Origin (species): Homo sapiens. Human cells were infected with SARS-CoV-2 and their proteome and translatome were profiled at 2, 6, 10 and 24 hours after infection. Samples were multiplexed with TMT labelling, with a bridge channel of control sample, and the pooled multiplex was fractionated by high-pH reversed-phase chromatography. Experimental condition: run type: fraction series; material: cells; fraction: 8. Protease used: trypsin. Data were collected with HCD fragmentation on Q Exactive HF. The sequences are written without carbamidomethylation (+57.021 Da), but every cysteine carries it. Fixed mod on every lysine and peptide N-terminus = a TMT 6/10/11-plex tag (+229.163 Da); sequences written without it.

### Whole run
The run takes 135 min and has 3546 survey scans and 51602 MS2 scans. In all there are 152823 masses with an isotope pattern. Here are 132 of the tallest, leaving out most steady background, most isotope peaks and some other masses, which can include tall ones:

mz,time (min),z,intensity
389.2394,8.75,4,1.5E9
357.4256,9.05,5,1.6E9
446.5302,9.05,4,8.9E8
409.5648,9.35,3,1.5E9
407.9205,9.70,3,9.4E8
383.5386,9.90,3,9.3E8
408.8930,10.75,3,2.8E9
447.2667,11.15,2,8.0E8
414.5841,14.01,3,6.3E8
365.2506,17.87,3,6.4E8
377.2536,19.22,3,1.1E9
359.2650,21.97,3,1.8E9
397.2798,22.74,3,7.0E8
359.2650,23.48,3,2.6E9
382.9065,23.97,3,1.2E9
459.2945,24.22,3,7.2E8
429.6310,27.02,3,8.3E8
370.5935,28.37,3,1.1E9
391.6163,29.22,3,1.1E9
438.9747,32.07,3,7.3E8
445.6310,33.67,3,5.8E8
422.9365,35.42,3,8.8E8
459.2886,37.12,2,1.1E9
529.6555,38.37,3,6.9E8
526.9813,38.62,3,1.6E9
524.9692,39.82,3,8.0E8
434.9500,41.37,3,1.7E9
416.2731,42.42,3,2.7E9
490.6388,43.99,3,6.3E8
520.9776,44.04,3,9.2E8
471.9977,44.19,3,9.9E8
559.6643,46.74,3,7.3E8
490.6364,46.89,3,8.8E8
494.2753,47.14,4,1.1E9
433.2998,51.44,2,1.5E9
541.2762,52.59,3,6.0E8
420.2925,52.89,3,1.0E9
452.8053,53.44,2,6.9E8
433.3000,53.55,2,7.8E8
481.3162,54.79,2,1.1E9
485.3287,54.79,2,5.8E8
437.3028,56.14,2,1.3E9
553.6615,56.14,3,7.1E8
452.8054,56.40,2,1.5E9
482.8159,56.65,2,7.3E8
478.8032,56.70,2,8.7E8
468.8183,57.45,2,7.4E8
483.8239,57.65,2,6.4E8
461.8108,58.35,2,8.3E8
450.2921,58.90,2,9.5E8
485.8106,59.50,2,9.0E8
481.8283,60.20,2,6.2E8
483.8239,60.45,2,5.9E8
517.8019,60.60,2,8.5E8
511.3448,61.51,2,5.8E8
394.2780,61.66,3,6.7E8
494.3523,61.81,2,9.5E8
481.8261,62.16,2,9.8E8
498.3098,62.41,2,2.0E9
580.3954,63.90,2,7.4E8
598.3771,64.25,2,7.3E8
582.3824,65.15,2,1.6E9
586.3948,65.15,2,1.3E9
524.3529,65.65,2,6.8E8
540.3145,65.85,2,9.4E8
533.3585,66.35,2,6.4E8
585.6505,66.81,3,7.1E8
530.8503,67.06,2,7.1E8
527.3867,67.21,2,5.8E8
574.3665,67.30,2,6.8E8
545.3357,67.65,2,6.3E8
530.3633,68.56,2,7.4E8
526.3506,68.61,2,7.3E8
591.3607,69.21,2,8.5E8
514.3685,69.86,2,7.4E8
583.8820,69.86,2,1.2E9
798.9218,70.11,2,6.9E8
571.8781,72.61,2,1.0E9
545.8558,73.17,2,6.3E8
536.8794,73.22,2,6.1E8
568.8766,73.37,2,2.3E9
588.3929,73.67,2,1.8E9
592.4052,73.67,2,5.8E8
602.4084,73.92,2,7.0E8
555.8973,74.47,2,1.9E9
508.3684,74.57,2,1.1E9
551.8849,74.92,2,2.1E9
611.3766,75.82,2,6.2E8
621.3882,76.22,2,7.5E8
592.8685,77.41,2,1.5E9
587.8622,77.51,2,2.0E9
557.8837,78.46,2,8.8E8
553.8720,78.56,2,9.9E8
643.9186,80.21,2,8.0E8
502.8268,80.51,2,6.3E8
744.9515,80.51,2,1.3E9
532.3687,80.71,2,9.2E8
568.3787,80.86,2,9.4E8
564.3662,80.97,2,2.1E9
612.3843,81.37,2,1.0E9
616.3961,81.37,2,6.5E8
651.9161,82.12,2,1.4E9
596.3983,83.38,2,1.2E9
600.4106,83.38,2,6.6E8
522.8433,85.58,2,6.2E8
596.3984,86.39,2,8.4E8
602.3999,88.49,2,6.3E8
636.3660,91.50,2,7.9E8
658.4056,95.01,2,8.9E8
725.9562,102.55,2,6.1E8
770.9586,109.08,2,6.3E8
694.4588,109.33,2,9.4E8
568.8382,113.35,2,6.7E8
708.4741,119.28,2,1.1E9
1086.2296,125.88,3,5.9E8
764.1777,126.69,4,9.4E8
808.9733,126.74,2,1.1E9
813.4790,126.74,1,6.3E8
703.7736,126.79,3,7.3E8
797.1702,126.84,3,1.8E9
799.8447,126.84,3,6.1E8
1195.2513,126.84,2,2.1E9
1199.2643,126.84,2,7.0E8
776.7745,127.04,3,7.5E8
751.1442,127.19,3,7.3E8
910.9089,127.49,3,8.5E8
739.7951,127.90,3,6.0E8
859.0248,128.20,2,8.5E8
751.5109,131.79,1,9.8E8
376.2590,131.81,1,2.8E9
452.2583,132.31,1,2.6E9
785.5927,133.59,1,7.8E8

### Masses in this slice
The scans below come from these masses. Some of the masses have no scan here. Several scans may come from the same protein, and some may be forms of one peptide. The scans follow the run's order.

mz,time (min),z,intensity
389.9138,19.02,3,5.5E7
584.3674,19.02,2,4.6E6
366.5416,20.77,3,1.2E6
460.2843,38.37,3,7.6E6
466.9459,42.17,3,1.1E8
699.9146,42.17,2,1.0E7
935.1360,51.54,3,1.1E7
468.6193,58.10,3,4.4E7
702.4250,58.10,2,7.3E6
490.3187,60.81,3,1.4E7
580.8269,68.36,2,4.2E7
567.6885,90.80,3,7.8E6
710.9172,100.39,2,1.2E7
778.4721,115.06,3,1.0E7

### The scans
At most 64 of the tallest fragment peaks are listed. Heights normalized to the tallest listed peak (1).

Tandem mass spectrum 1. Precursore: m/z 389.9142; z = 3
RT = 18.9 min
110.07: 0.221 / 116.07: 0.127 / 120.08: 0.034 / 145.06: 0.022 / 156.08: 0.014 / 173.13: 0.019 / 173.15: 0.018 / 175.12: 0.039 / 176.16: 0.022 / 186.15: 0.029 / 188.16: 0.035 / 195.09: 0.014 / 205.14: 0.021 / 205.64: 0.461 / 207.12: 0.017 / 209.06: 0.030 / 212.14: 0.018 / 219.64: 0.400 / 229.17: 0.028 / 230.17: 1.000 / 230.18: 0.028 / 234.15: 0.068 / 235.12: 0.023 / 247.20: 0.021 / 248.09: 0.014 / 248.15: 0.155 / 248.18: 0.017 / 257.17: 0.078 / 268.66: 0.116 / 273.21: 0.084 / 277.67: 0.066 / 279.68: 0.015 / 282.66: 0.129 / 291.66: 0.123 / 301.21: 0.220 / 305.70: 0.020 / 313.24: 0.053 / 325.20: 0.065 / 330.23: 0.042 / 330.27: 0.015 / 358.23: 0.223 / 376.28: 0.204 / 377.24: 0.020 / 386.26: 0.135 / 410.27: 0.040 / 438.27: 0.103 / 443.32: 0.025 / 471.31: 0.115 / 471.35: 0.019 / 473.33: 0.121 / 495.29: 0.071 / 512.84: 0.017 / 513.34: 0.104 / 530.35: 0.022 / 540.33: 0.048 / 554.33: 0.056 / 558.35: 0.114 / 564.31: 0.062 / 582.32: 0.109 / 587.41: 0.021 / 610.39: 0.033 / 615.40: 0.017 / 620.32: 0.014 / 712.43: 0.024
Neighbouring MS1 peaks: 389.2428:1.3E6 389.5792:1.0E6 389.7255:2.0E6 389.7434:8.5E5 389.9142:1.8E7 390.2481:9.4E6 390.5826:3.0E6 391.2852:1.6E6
Proposed peptide: AHGSLKP
Conf.: firm
Source protein: Protein HTATIP2 (HTATIP2, Q9BUP3)
Labelled peaks: 110.07 is Imm-H, 116.07 is y1, 219.64 is b2^2+, 230.17 is cleaved tag, 248.15 is b3^2+, 273.21 is a1, 282.66 is b4-18^2+, 291.66 is b4^2+, 301.21 is b1, 410.27 is a2, 438.27 is b2, 473.33 is y2, 495.29 is b3, 554.33 is a4, 564.31 is b4-18, 582.32 is b4, 615.40 is internal GSLK

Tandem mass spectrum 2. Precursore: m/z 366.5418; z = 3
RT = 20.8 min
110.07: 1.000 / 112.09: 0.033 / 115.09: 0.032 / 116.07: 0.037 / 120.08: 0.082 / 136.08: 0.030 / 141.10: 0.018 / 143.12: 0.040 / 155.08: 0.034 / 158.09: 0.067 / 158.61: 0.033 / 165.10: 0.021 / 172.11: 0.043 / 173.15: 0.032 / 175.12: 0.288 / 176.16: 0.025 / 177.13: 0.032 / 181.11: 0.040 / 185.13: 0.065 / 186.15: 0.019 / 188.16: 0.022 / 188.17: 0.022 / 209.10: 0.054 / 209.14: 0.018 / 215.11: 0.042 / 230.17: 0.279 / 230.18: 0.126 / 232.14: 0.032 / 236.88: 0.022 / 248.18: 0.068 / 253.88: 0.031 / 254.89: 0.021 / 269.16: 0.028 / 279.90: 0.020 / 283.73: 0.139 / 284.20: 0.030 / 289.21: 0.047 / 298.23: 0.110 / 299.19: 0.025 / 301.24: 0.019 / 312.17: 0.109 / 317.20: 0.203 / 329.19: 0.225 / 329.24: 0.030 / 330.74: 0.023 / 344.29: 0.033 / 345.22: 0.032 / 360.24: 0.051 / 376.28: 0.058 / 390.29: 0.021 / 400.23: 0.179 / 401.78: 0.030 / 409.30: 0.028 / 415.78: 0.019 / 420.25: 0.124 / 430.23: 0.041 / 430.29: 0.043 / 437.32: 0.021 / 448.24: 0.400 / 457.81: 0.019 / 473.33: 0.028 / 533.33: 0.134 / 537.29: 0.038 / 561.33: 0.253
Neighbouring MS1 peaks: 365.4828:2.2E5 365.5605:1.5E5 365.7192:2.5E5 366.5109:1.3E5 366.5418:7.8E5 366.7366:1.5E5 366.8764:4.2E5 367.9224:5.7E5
Proposed peptide: SMLHAPGR
Conf.: firm
Source protein: E3 UFM1-protein ligase 1 (UFL1, O94874)
Labelled peaks: 110.07 is Imm-H, 112.09 is Imm-R-17, 155.08 is internal PG, 158.09 is y1-17, 165.10 is y3^2+, 175.12 is y1, 181.11 is internal HA-28, 209.10 is internal HA, 215.11 is y2-17, 230.17 is cleaved tag, 232.14 is y2, 289.21 is a1, 312.17 is y3-17, 317.20 is b1, 329.19 is y3, 400.23 is y4, 420.25 is a2, 430.23 is b2-18, 448.24 is b2, 533.33 is a3, 537.29 is y5, 561.33 is b3

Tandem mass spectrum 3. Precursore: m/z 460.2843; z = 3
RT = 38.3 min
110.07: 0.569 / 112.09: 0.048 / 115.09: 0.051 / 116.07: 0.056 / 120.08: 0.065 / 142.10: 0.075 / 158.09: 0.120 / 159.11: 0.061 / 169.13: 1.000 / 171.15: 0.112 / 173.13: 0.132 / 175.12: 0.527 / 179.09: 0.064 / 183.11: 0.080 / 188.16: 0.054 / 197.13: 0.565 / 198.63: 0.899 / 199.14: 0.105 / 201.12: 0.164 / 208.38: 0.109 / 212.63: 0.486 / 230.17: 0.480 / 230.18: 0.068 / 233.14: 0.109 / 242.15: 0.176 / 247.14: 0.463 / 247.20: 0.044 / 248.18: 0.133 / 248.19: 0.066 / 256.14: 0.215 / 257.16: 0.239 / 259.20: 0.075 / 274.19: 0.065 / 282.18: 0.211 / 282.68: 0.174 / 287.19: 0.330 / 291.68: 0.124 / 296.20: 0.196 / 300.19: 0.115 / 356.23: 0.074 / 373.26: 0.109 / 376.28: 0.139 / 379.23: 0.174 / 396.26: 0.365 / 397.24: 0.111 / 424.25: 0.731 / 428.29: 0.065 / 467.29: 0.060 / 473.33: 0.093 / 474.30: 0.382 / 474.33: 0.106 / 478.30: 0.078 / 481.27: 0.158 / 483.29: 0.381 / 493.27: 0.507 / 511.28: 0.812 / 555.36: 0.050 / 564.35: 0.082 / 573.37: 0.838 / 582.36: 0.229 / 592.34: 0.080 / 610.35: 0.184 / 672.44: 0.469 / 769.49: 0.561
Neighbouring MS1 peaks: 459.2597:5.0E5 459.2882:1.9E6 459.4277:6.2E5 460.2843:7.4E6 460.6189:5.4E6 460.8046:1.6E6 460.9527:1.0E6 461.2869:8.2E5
Proposed peptide: GHSVPVVTVVR
Conf.: firm
Source protein: Protein HTATIP2 (HTATIP2, Q9BUP3)
Labelled peaks: 110.07 is Imm-H, 112.09 is Imm-R-17, 158.09 is y1-17, 169.13 is internal VP-28, 171.15 is internal VV-28, 173.13 is internal VT-28, 175.12 is y1, 183.11 is internal VT-18, 197.13 is internal VP, 199.14 is internal VV, 201.12 is internal VT, 212.63 is b2^2+, 230.17 is cleaved tag, 247.14 is b3-18^2+, 256.14 is b3^2+, 257.16 is y2-17, 259.20 is a1, 274.19 is y2, 282.18 is internal VVT-18, 287.19 is b1, 296.20 is internal VPV, 300.19 is internal VVT, 356.23 is y3-17, 373.26 is y3, 396.26 is a2, 397.24 is internal PVVT, 424.25 is b2, 474.30 is y4, 478.30 is y9^2+, 483.29 is a3, 493.27 is b3-18, 511.28 is b3, 555.36 is y5-18, 573.37 is y5, 582.36 is a4, 592.34 is b4-18, 610.35 is b4, 672.44 is y6, 769.49 is y7

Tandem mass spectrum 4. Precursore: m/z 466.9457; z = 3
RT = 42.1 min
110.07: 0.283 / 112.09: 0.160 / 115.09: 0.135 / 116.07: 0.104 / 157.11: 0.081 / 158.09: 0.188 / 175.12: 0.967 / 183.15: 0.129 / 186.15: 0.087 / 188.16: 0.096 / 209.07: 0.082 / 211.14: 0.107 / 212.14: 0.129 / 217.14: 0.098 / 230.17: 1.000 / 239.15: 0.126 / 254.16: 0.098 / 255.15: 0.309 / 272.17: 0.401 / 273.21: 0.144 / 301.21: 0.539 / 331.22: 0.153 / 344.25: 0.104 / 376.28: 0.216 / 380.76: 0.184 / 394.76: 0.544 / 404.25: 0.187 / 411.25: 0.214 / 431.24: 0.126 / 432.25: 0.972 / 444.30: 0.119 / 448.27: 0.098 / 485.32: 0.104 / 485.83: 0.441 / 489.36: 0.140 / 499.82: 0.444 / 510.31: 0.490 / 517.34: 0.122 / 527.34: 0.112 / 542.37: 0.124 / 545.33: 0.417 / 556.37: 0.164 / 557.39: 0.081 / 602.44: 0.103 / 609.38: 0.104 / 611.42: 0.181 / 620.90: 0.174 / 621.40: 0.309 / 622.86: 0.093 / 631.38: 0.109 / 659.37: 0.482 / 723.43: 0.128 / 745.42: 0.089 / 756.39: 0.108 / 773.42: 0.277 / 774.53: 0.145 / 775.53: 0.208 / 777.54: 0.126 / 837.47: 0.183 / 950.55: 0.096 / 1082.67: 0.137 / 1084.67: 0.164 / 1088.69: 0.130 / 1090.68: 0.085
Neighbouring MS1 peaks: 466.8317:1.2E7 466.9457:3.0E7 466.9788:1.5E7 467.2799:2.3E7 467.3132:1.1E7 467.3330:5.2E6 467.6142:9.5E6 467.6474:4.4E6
Proposed peptide: AMLNNVVRPR
Conf.: firm
Source protein: Protein HTATIP2 (HTATIP2, Q9BUP3)
Labelled peaks: 112.09 is Imm-R-17, 157.11 is y1-18, 158.09 is y1-17, 175.12 is y1, 230.17 is cleaved tag, 254.16 is y2-18, 255.15 is y2-17, 272.17 is y2, 273.21 is a1, 301.21 is b1, 404.25 is a2, 411.25 is y3-17, 432.25 is b2, 510.31 is y4-17, 517.34 is a3, 527.34 is y4, 545.33 is b3, 609.38 is y5-17, 631.38 is a4, 659.37 is b4, 723.43 is y6-17, 745.42 is a5, 756.39 is b5-17, 773.42 is b5, 837.47 is y7-17, 950.55 is y8-17

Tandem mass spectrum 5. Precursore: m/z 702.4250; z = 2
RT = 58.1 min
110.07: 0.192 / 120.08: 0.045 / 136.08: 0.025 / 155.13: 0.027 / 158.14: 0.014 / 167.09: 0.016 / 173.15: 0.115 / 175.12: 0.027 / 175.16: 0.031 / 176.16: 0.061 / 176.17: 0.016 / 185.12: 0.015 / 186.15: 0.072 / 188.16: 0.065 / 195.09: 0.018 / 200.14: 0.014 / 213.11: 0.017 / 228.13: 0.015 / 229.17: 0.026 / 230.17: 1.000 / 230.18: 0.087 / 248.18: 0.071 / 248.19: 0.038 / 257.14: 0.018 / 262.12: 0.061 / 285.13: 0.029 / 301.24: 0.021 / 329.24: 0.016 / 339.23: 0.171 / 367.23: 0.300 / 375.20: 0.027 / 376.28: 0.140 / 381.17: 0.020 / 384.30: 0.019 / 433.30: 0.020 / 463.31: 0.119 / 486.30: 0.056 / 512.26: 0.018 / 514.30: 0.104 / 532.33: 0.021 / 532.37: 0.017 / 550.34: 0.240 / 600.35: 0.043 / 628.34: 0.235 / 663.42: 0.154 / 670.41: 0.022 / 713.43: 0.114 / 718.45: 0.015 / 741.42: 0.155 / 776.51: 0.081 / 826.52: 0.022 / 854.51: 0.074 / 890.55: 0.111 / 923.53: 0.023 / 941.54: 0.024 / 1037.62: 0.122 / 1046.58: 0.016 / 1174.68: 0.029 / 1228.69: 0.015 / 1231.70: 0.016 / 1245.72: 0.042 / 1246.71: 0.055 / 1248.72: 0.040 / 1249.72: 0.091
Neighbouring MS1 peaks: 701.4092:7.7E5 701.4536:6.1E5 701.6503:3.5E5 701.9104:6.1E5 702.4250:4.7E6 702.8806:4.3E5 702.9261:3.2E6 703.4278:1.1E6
Proposed peptide: HFNLLSSK
Conf.: firm
Source protein: Protein HTATIP2 (HTATIP2, Q9BUP3)
Labelled peaks: 110.07 is Imm-H, 120.08 is Imm-F, 200.14 is internal NL-28, 228.13 is internal NL, 230.17 is cleaved tag, 262.12 is internal FN, 339.23 is a1, 367.23 is b1, 375.20 is internal FNL, 376.28 is y1, 463.31 is y2, 486.30 is a2, 514.30 is b2, 532.33 is y3-18, 550.34 is y3, 600.35 is a3, 628.34 is b3, 663.42 is y4, 713.43 is a4, 741.42 is b4, 776.51 is y5, 826.52 is a5, 854.51 is b5, 890.55 is y6, 923.53 is b6-18, 941.54 is b6, 1037.62 is y7

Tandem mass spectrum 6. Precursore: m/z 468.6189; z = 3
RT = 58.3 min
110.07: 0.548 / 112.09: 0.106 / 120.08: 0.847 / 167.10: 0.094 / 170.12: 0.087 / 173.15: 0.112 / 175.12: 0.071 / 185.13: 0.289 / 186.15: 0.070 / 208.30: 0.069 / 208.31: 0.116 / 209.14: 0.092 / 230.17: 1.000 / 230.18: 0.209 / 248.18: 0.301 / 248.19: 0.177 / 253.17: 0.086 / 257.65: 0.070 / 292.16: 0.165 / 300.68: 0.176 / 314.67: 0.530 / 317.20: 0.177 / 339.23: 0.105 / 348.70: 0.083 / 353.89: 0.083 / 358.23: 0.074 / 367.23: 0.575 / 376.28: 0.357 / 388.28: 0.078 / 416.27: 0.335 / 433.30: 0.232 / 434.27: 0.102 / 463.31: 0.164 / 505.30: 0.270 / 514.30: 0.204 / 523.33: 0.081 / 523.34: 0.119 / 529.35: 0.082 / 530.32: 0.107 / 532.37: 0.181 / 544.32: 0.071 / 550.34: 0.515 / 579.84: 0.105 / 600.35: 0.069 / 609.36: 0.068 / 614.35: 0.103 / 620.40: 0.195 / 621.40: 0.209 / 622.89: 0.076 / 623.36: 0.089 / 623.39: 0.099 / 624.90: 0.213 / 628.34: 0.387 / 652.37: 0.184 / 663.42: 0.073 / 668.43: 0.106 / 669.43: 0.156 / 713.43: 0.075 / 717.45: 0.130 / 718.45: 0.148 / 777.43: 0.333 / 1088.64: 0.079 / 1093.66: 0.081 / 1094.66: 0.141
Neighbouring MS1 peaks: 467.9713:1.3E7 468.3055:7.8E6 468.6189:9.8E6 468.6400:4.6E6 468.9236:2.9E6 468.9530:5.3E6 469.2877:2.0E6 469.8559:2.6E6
The same neutral mass as scan 5, in a different charge state and at about the same time. The peaks in common include scan 5's b1, b2, b3, y1, y2, y3 and y4.
Proposed peptide: HFNLLSSK
Conf.: firm
Source protein: Protein HTATIP2 (HTATIP2, Q9BUP3)
Labelled peaks: 110.07 is Imm-H, 120.08 is Imm-F, 230.17 is cleaved tag, 257.65 is b2^2+, 314.67 is b3^2+, 339.23 is a1, 367.23 is b1, 376.28 is y1, 463.31 is y2, 514.30 is b2, 550.34 is y3, 600.35 is a3, 628.34 is b3, 663.42 is y4

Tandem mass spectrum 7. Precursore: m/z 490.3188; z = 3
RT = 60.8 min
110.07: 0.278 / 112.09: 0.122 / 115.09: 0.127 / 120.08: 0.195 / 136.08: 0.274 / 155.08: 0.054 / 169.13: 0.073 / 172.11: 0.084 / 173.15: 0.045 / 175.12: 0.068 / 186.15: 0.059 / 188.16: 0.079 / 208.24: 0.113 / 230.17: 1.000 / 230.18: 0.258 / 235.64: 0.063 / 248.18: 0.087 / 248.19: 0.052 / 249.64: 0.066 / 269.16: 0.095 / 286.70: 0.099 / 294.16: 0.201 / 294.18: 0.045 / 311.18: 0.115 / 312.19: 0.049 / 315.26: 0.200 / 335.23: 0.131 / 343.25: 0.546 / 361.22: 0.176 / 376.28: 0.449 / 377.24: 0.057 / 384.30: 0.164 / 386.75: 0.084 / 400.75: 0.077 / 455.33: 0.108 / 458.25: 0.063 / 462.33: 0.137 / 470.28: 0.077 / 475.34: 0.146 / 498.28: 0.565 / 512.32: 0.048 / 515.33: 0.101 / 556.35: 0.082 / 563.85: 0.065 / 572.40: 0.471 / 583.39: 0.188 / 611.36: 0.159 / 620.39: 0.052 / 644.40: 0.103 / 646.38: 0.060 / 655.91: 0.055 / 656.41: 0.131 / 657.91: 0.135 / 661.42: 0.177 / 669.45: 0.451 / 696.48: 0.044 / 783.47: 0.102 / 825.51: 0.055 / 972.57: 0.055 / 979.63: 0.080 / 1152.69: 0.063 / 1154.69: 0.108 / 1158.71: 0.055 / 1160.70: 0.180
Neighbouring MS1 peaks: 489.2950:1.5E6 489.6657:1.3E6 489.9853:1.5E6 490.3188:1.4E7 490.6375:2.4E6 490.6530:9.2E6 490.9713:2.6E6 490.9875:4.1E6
Proposed peptide: LFPGRPPVK
Conf.: firm
Source protein: Sulfhydryl oxidase 2 (QSOX2, Q6ZRP7)
Labelled peaks: 112.09 is Imm-R-17, 120.08 is Imm-F, 230.17 is cleaved tag, 286.70 is y3^2+, 294.18 is internal PPV, 311.18 is internal PGR, 315.26 is a1, 335.23 is y4^2+, 343.25 is b1, 376.28 is y1, 400.75 is b5^2+, 458.25 is internal FPGR, 462.33 is a2, 475.34 is y2, 563.85 is y8^2+, 572.40 is y3, 644.40 is b4, 669.45 is y4, 783.47 is b5-17, 979.63 is y7

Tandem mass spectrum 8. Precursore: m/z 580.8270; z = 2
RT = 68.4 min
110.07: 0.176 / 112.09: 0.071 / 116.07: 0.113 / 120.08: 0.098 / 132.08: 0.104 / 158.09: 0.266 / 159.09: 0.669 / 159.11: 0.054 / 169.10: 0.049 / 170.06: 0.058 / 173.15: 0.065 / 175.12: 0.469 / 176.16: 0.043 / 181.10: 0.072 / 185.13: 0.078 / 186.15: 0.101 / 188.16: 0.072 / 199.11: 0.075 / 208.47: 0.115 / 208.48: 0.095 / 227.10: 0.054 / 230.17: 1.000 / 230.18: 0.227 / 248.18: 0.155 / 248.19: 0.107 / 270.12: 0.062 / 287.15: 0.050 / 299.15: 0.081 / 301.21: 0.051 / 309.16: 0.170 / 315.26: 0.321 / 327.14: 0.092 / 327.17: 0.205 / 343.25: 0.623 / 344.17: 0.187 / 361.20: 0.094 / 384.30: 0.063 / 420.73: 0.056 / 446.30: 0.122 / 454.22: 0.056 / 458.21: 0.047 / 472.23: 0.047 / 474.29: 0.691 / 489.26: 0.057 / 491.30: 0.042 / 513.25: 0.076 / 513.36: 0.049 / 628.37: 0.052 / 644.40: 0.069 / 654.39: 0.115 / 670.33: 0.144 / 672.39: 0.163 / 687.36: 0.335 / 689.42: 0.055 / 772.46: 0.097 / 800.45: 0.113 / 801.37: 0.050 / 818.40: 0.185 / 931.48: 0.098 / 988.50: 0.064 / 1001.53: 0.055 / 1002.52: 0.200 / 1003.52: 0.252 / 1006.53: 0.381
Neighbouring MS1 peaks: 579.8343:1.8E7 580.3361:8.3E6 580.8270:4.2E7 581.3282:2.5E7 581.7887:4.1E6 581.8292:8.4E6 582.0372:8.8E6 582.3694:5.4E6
Proposed peptide: LMPTQWR
Conf.: firm
Source protein: Cell division cycle 5-like protein (CDC5L, Q99459)
Labelled peaks: 112.09 is Imm-R-17, 158.09 is y1-17, 159.09 is Imm-W, 175.12 is y1, 181.10 is internal PT-18, 199.11 is internal PT, 230.17 is cleaved tag, 309.16 is internal PTQ-18, 315.26 is a1, 327.17 is internal PTQ, 343.25 is b1, 344.17 is y2-17, 361.20 is y2, 446.30 is a2, 458.21 is internal MPTQ, 472.23 is y3-17, 474.29 is b2, 489.26 is y3, 513.25 is internal PTQW, 644.40 is a4, 654.39 is b4-18, 670.33 is y5-17, 672.39 is b4, 687.36 is y5, 772.46 is a5, 800.45 is b5, 801.37 is y6-17, 818.40 is y6

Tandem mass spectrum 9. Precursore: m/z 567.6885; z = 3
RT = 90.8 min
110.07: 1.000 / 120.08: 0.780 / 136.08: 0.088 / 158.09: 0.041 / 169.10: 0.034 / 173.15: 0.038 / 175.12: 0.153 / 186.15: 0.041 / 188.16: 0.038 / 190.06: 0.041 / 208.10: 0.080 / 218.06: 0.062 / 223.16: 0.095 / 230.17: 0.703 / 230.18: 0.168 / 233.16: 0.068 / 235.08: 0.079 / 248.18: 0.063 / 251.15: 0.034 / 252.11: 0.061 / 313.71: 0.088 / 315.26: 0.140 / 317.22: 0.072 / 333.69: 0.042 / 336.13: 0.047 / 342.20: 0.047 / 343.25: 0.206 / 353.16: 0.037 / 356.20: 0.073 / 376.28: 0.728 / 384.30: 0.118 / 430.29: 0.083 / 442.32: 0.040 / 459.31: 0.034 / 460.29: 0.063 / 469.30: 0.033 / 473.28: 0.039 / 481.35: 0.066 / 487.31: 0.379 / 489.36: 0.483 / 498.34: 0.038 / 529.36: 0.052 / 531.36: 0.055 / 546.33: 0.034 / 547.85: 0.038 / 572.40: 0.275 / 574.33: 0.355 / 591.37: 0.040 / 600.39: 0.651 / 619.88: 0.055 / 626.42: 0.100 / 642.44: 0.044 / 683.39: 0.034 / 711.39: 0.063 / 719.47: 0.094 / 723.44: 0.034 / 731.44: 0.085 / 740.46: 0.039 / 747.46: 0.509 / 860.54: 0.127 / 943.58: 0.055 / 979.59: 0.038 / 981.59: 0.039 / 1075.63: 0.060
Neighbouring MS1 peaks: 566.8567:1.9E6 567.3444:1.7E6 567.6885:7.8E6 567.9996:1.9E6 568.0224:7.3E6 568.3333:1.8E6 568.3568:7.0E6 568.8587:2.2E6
Proposed peptide: ISGIFLTNHIK
Conf.: firm
Source protein: Sulfhydryl oxidase 2 (QSOX2, Q6ZRP7)
Labelled peaks: 110.07 is Imm-H, 120.08 is Imm-F, 223.16 is internal HI-28, 230.17 is cleaved tag, 251.15 is internal HI, 252.11 is internal NH, 313.71 is y3^2+, 315.26 is a1, 343.25 is b1, 353.16 is internal TNH, 376.28 is y1, 430.29 is b2, 459.31 is a3, 469.30 is b3-18, 487.31 is b3, 489.36 is y2, 572.40 is a4, 600.39 is b4, 626.42 is y3, 719.47 is a5, 723.44 is y4-17, 740.46 is y4, 747.46 is b5, 860.54 is b6, 943.58 is b7-18, 1075.63 is b8

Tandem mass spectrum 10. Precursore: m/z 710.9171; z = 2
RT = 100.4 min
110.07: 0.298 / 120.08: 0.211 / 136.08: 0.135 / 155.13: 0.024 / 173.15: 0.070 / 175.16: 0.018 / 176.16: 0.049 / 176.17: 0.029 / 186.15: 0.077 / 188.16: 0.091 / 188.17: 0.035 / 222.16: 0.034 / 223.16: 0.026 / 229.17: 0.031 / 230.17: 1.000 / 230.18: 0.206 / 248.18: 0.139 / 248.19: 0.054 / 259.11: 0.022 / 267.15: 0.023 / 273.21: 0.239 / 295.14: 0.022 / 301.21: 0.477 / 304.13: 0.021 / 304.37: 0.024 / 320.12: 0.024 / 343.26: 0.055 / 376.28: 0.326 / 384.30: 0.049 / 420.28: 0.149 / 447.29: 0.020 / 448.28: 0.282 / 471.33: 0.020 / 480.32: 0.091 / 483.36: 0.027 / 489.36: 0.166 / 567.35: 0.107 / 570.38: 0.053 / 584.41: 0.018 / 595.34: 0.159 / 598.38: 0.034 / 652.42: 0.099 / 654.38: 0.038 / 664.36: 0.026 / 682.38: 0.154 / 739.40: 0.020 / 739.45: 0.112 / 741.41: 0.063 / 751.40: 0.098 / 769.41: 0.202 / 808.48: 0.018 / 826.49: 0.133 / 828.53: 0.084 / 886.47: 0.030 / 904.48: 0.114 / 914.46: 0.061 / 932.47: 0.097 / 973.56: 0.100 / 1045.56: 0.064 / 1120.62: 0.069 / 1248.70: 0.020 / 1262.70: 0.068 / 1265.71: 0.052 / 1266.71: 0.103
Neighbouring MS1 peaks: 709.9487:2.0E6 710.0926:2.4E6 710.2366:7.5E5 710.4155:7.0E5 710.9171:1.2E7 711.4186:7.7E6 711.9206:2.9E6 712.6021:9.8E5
Proposed peptide: AFFSSYLK
Conf.: firm
Source protein: Sulfhydryl oxidase 2 (QSOX2, Q6ZRP7)
Labelled peaks: 120.08 is Imm-F, 136.08 is Imm-Y, 230.17 is cleaved tag, 267.15 is internal FF-28, 273.21 is a1, 295.14 is internal FF, 301.21 is b1, 376.28 is y1, 420.28 is a2, 448.28 is b2, 489.36 is y2, 567.35 is a3, 595.34 is b3, 652.42 is y3, 654.38 is a4, 664.36 is b4-18, 682.38 is b4, 739.45 is y4, 741.41 is a5, 751.40 is b5-18, 769.41 is b5, 808.48 is y5-18, 826.49 is y5, 904.48 is a6, 914.46 is b6-18, 932.47 is b6, 973.56 is y6, 1045.56 is b7, 1120.62 is y7

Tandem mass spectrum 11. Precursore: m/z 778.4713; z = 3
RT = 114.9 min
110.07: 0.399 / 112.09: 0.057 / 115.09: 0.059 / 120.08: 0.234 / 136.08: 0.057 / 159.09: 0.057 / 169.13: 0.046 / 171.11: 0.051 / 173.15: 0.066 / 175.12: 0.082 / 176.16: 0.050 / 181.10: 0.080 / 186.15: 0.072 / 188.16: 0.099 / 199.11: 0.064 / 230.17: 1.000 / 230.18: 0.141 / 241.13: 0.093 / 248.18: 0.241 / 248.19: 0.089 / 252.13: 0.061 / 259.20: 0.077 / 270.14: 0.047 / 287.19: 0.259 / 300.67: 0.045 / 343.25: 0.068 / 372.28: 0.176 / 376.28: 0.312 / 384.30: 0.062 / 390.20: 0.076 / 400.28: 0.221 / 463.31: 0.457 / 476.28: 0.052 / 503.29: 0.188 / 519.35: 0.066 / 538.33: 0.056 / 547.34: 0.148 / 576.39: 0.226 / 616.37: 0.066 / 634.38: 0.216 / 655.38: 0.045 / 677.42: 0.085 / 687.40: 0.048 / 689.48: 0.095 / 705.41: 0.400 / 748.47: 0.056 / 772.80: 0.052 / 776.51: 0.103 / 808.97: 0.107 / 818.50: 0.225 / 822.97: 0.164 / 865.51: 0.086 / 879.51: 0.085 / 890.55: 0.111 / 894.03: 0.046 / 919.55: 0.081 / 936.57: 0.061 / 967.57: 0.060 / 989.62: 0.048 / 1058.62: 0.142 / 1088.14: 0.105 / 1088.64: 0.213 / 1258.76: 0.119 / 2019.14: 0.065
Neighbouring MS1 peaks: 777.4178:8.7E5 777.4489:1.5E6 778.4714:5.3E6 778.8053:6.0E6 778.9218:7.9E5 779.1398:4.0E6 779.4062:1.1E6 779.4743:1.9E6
Proposed peptide: GLFSAITRPTAVNSLISK
Conf.: firm
Source protein: E3 UFM1-protein ligase 1 (UFL1, O94874)
Labelled peaks: 112.09 is Imm-R-17, 120.08 is Imm-F, 171.11 is internal AV, 181.10 is internal PT-18, 199.11 is internal PT, 230.17 is cleaved tag, 252.13 is internal PTA-18, 259.20 is a1, 270.14 is internal PTA, 287.19 is b1, 372.28 is a2, 376.28 is y1, 400.28 is b2, 463.31 is y2, 519.35 is a3, 538.33 is b8^2+, 547.34 is b3, 576.39 is y3, 616.37 is b4-18, 634.38 is b4, 677.42 is a5, 687.40 is b5-18, 689.48 is y4, 705.41 is b5, 772.80 is parent-17^3+, 776.51 is y5, 818.50 is b6, 822.97 is b14^2+, 879.51 is b15^2+, 890.55 is y6, 894.03 is y15^2+, 919.55 is b7, 967.57 is y16^2+, 989.62 is y7, 1058.62 is b8-17, 1258.76 is y10

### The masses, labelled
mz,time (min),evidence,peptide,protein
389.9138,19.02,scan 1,AHGSLKP,HTATIP2
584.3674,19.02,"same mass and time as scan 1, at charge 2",AHGSLKP,HTATIP2
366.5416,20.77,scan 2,SMLHAPGR,UFL1
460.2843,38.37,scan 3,GHSVPVVTVVR,HTATIP2
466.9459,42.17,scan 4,AMLNNVVRPR,HTATIP2
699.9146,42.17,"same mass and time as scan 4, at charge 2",AMLNNVVRPR,HTATIP2
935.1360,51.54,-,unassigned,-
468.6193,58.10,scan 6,HFNLLSSK,HTATIP2
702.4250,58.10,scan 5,HFNLLSSK,HTATIP2
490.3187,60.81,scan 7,LFPGRPPVK,QSOX2
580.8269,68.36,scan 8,LMPTQWR,CDC5L
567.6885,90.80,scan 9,ISGIFLTNHIK,QSOX2
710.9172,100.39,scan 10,AFFSSYLK,QSOX2
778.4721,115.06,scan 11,GLFSAITRPTAVNSLISK,UFL1

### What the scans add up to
- Scans 1, 3, 4, 5 and 6: 4 peptides of Protein HTATIP2 (HTATIP2, Q9BUP3). These scans cover residues 126-133, 198-218 and 236-242 of its 242 residues.
- Scans 2 and 11: 2 peptides of E3 UFM1-protein ligase 1 (UFL1, O94874). These scans cover residues 192-209 and 700-707 of its 794 residues.
- Scans 7, 9 and 10: 3 peptides of Sulfhydryl oxidase 2 (QSOX2, Q6ZRP7). These scans cover residues 280-287, 363-371 and 404-414 of its 698 residues.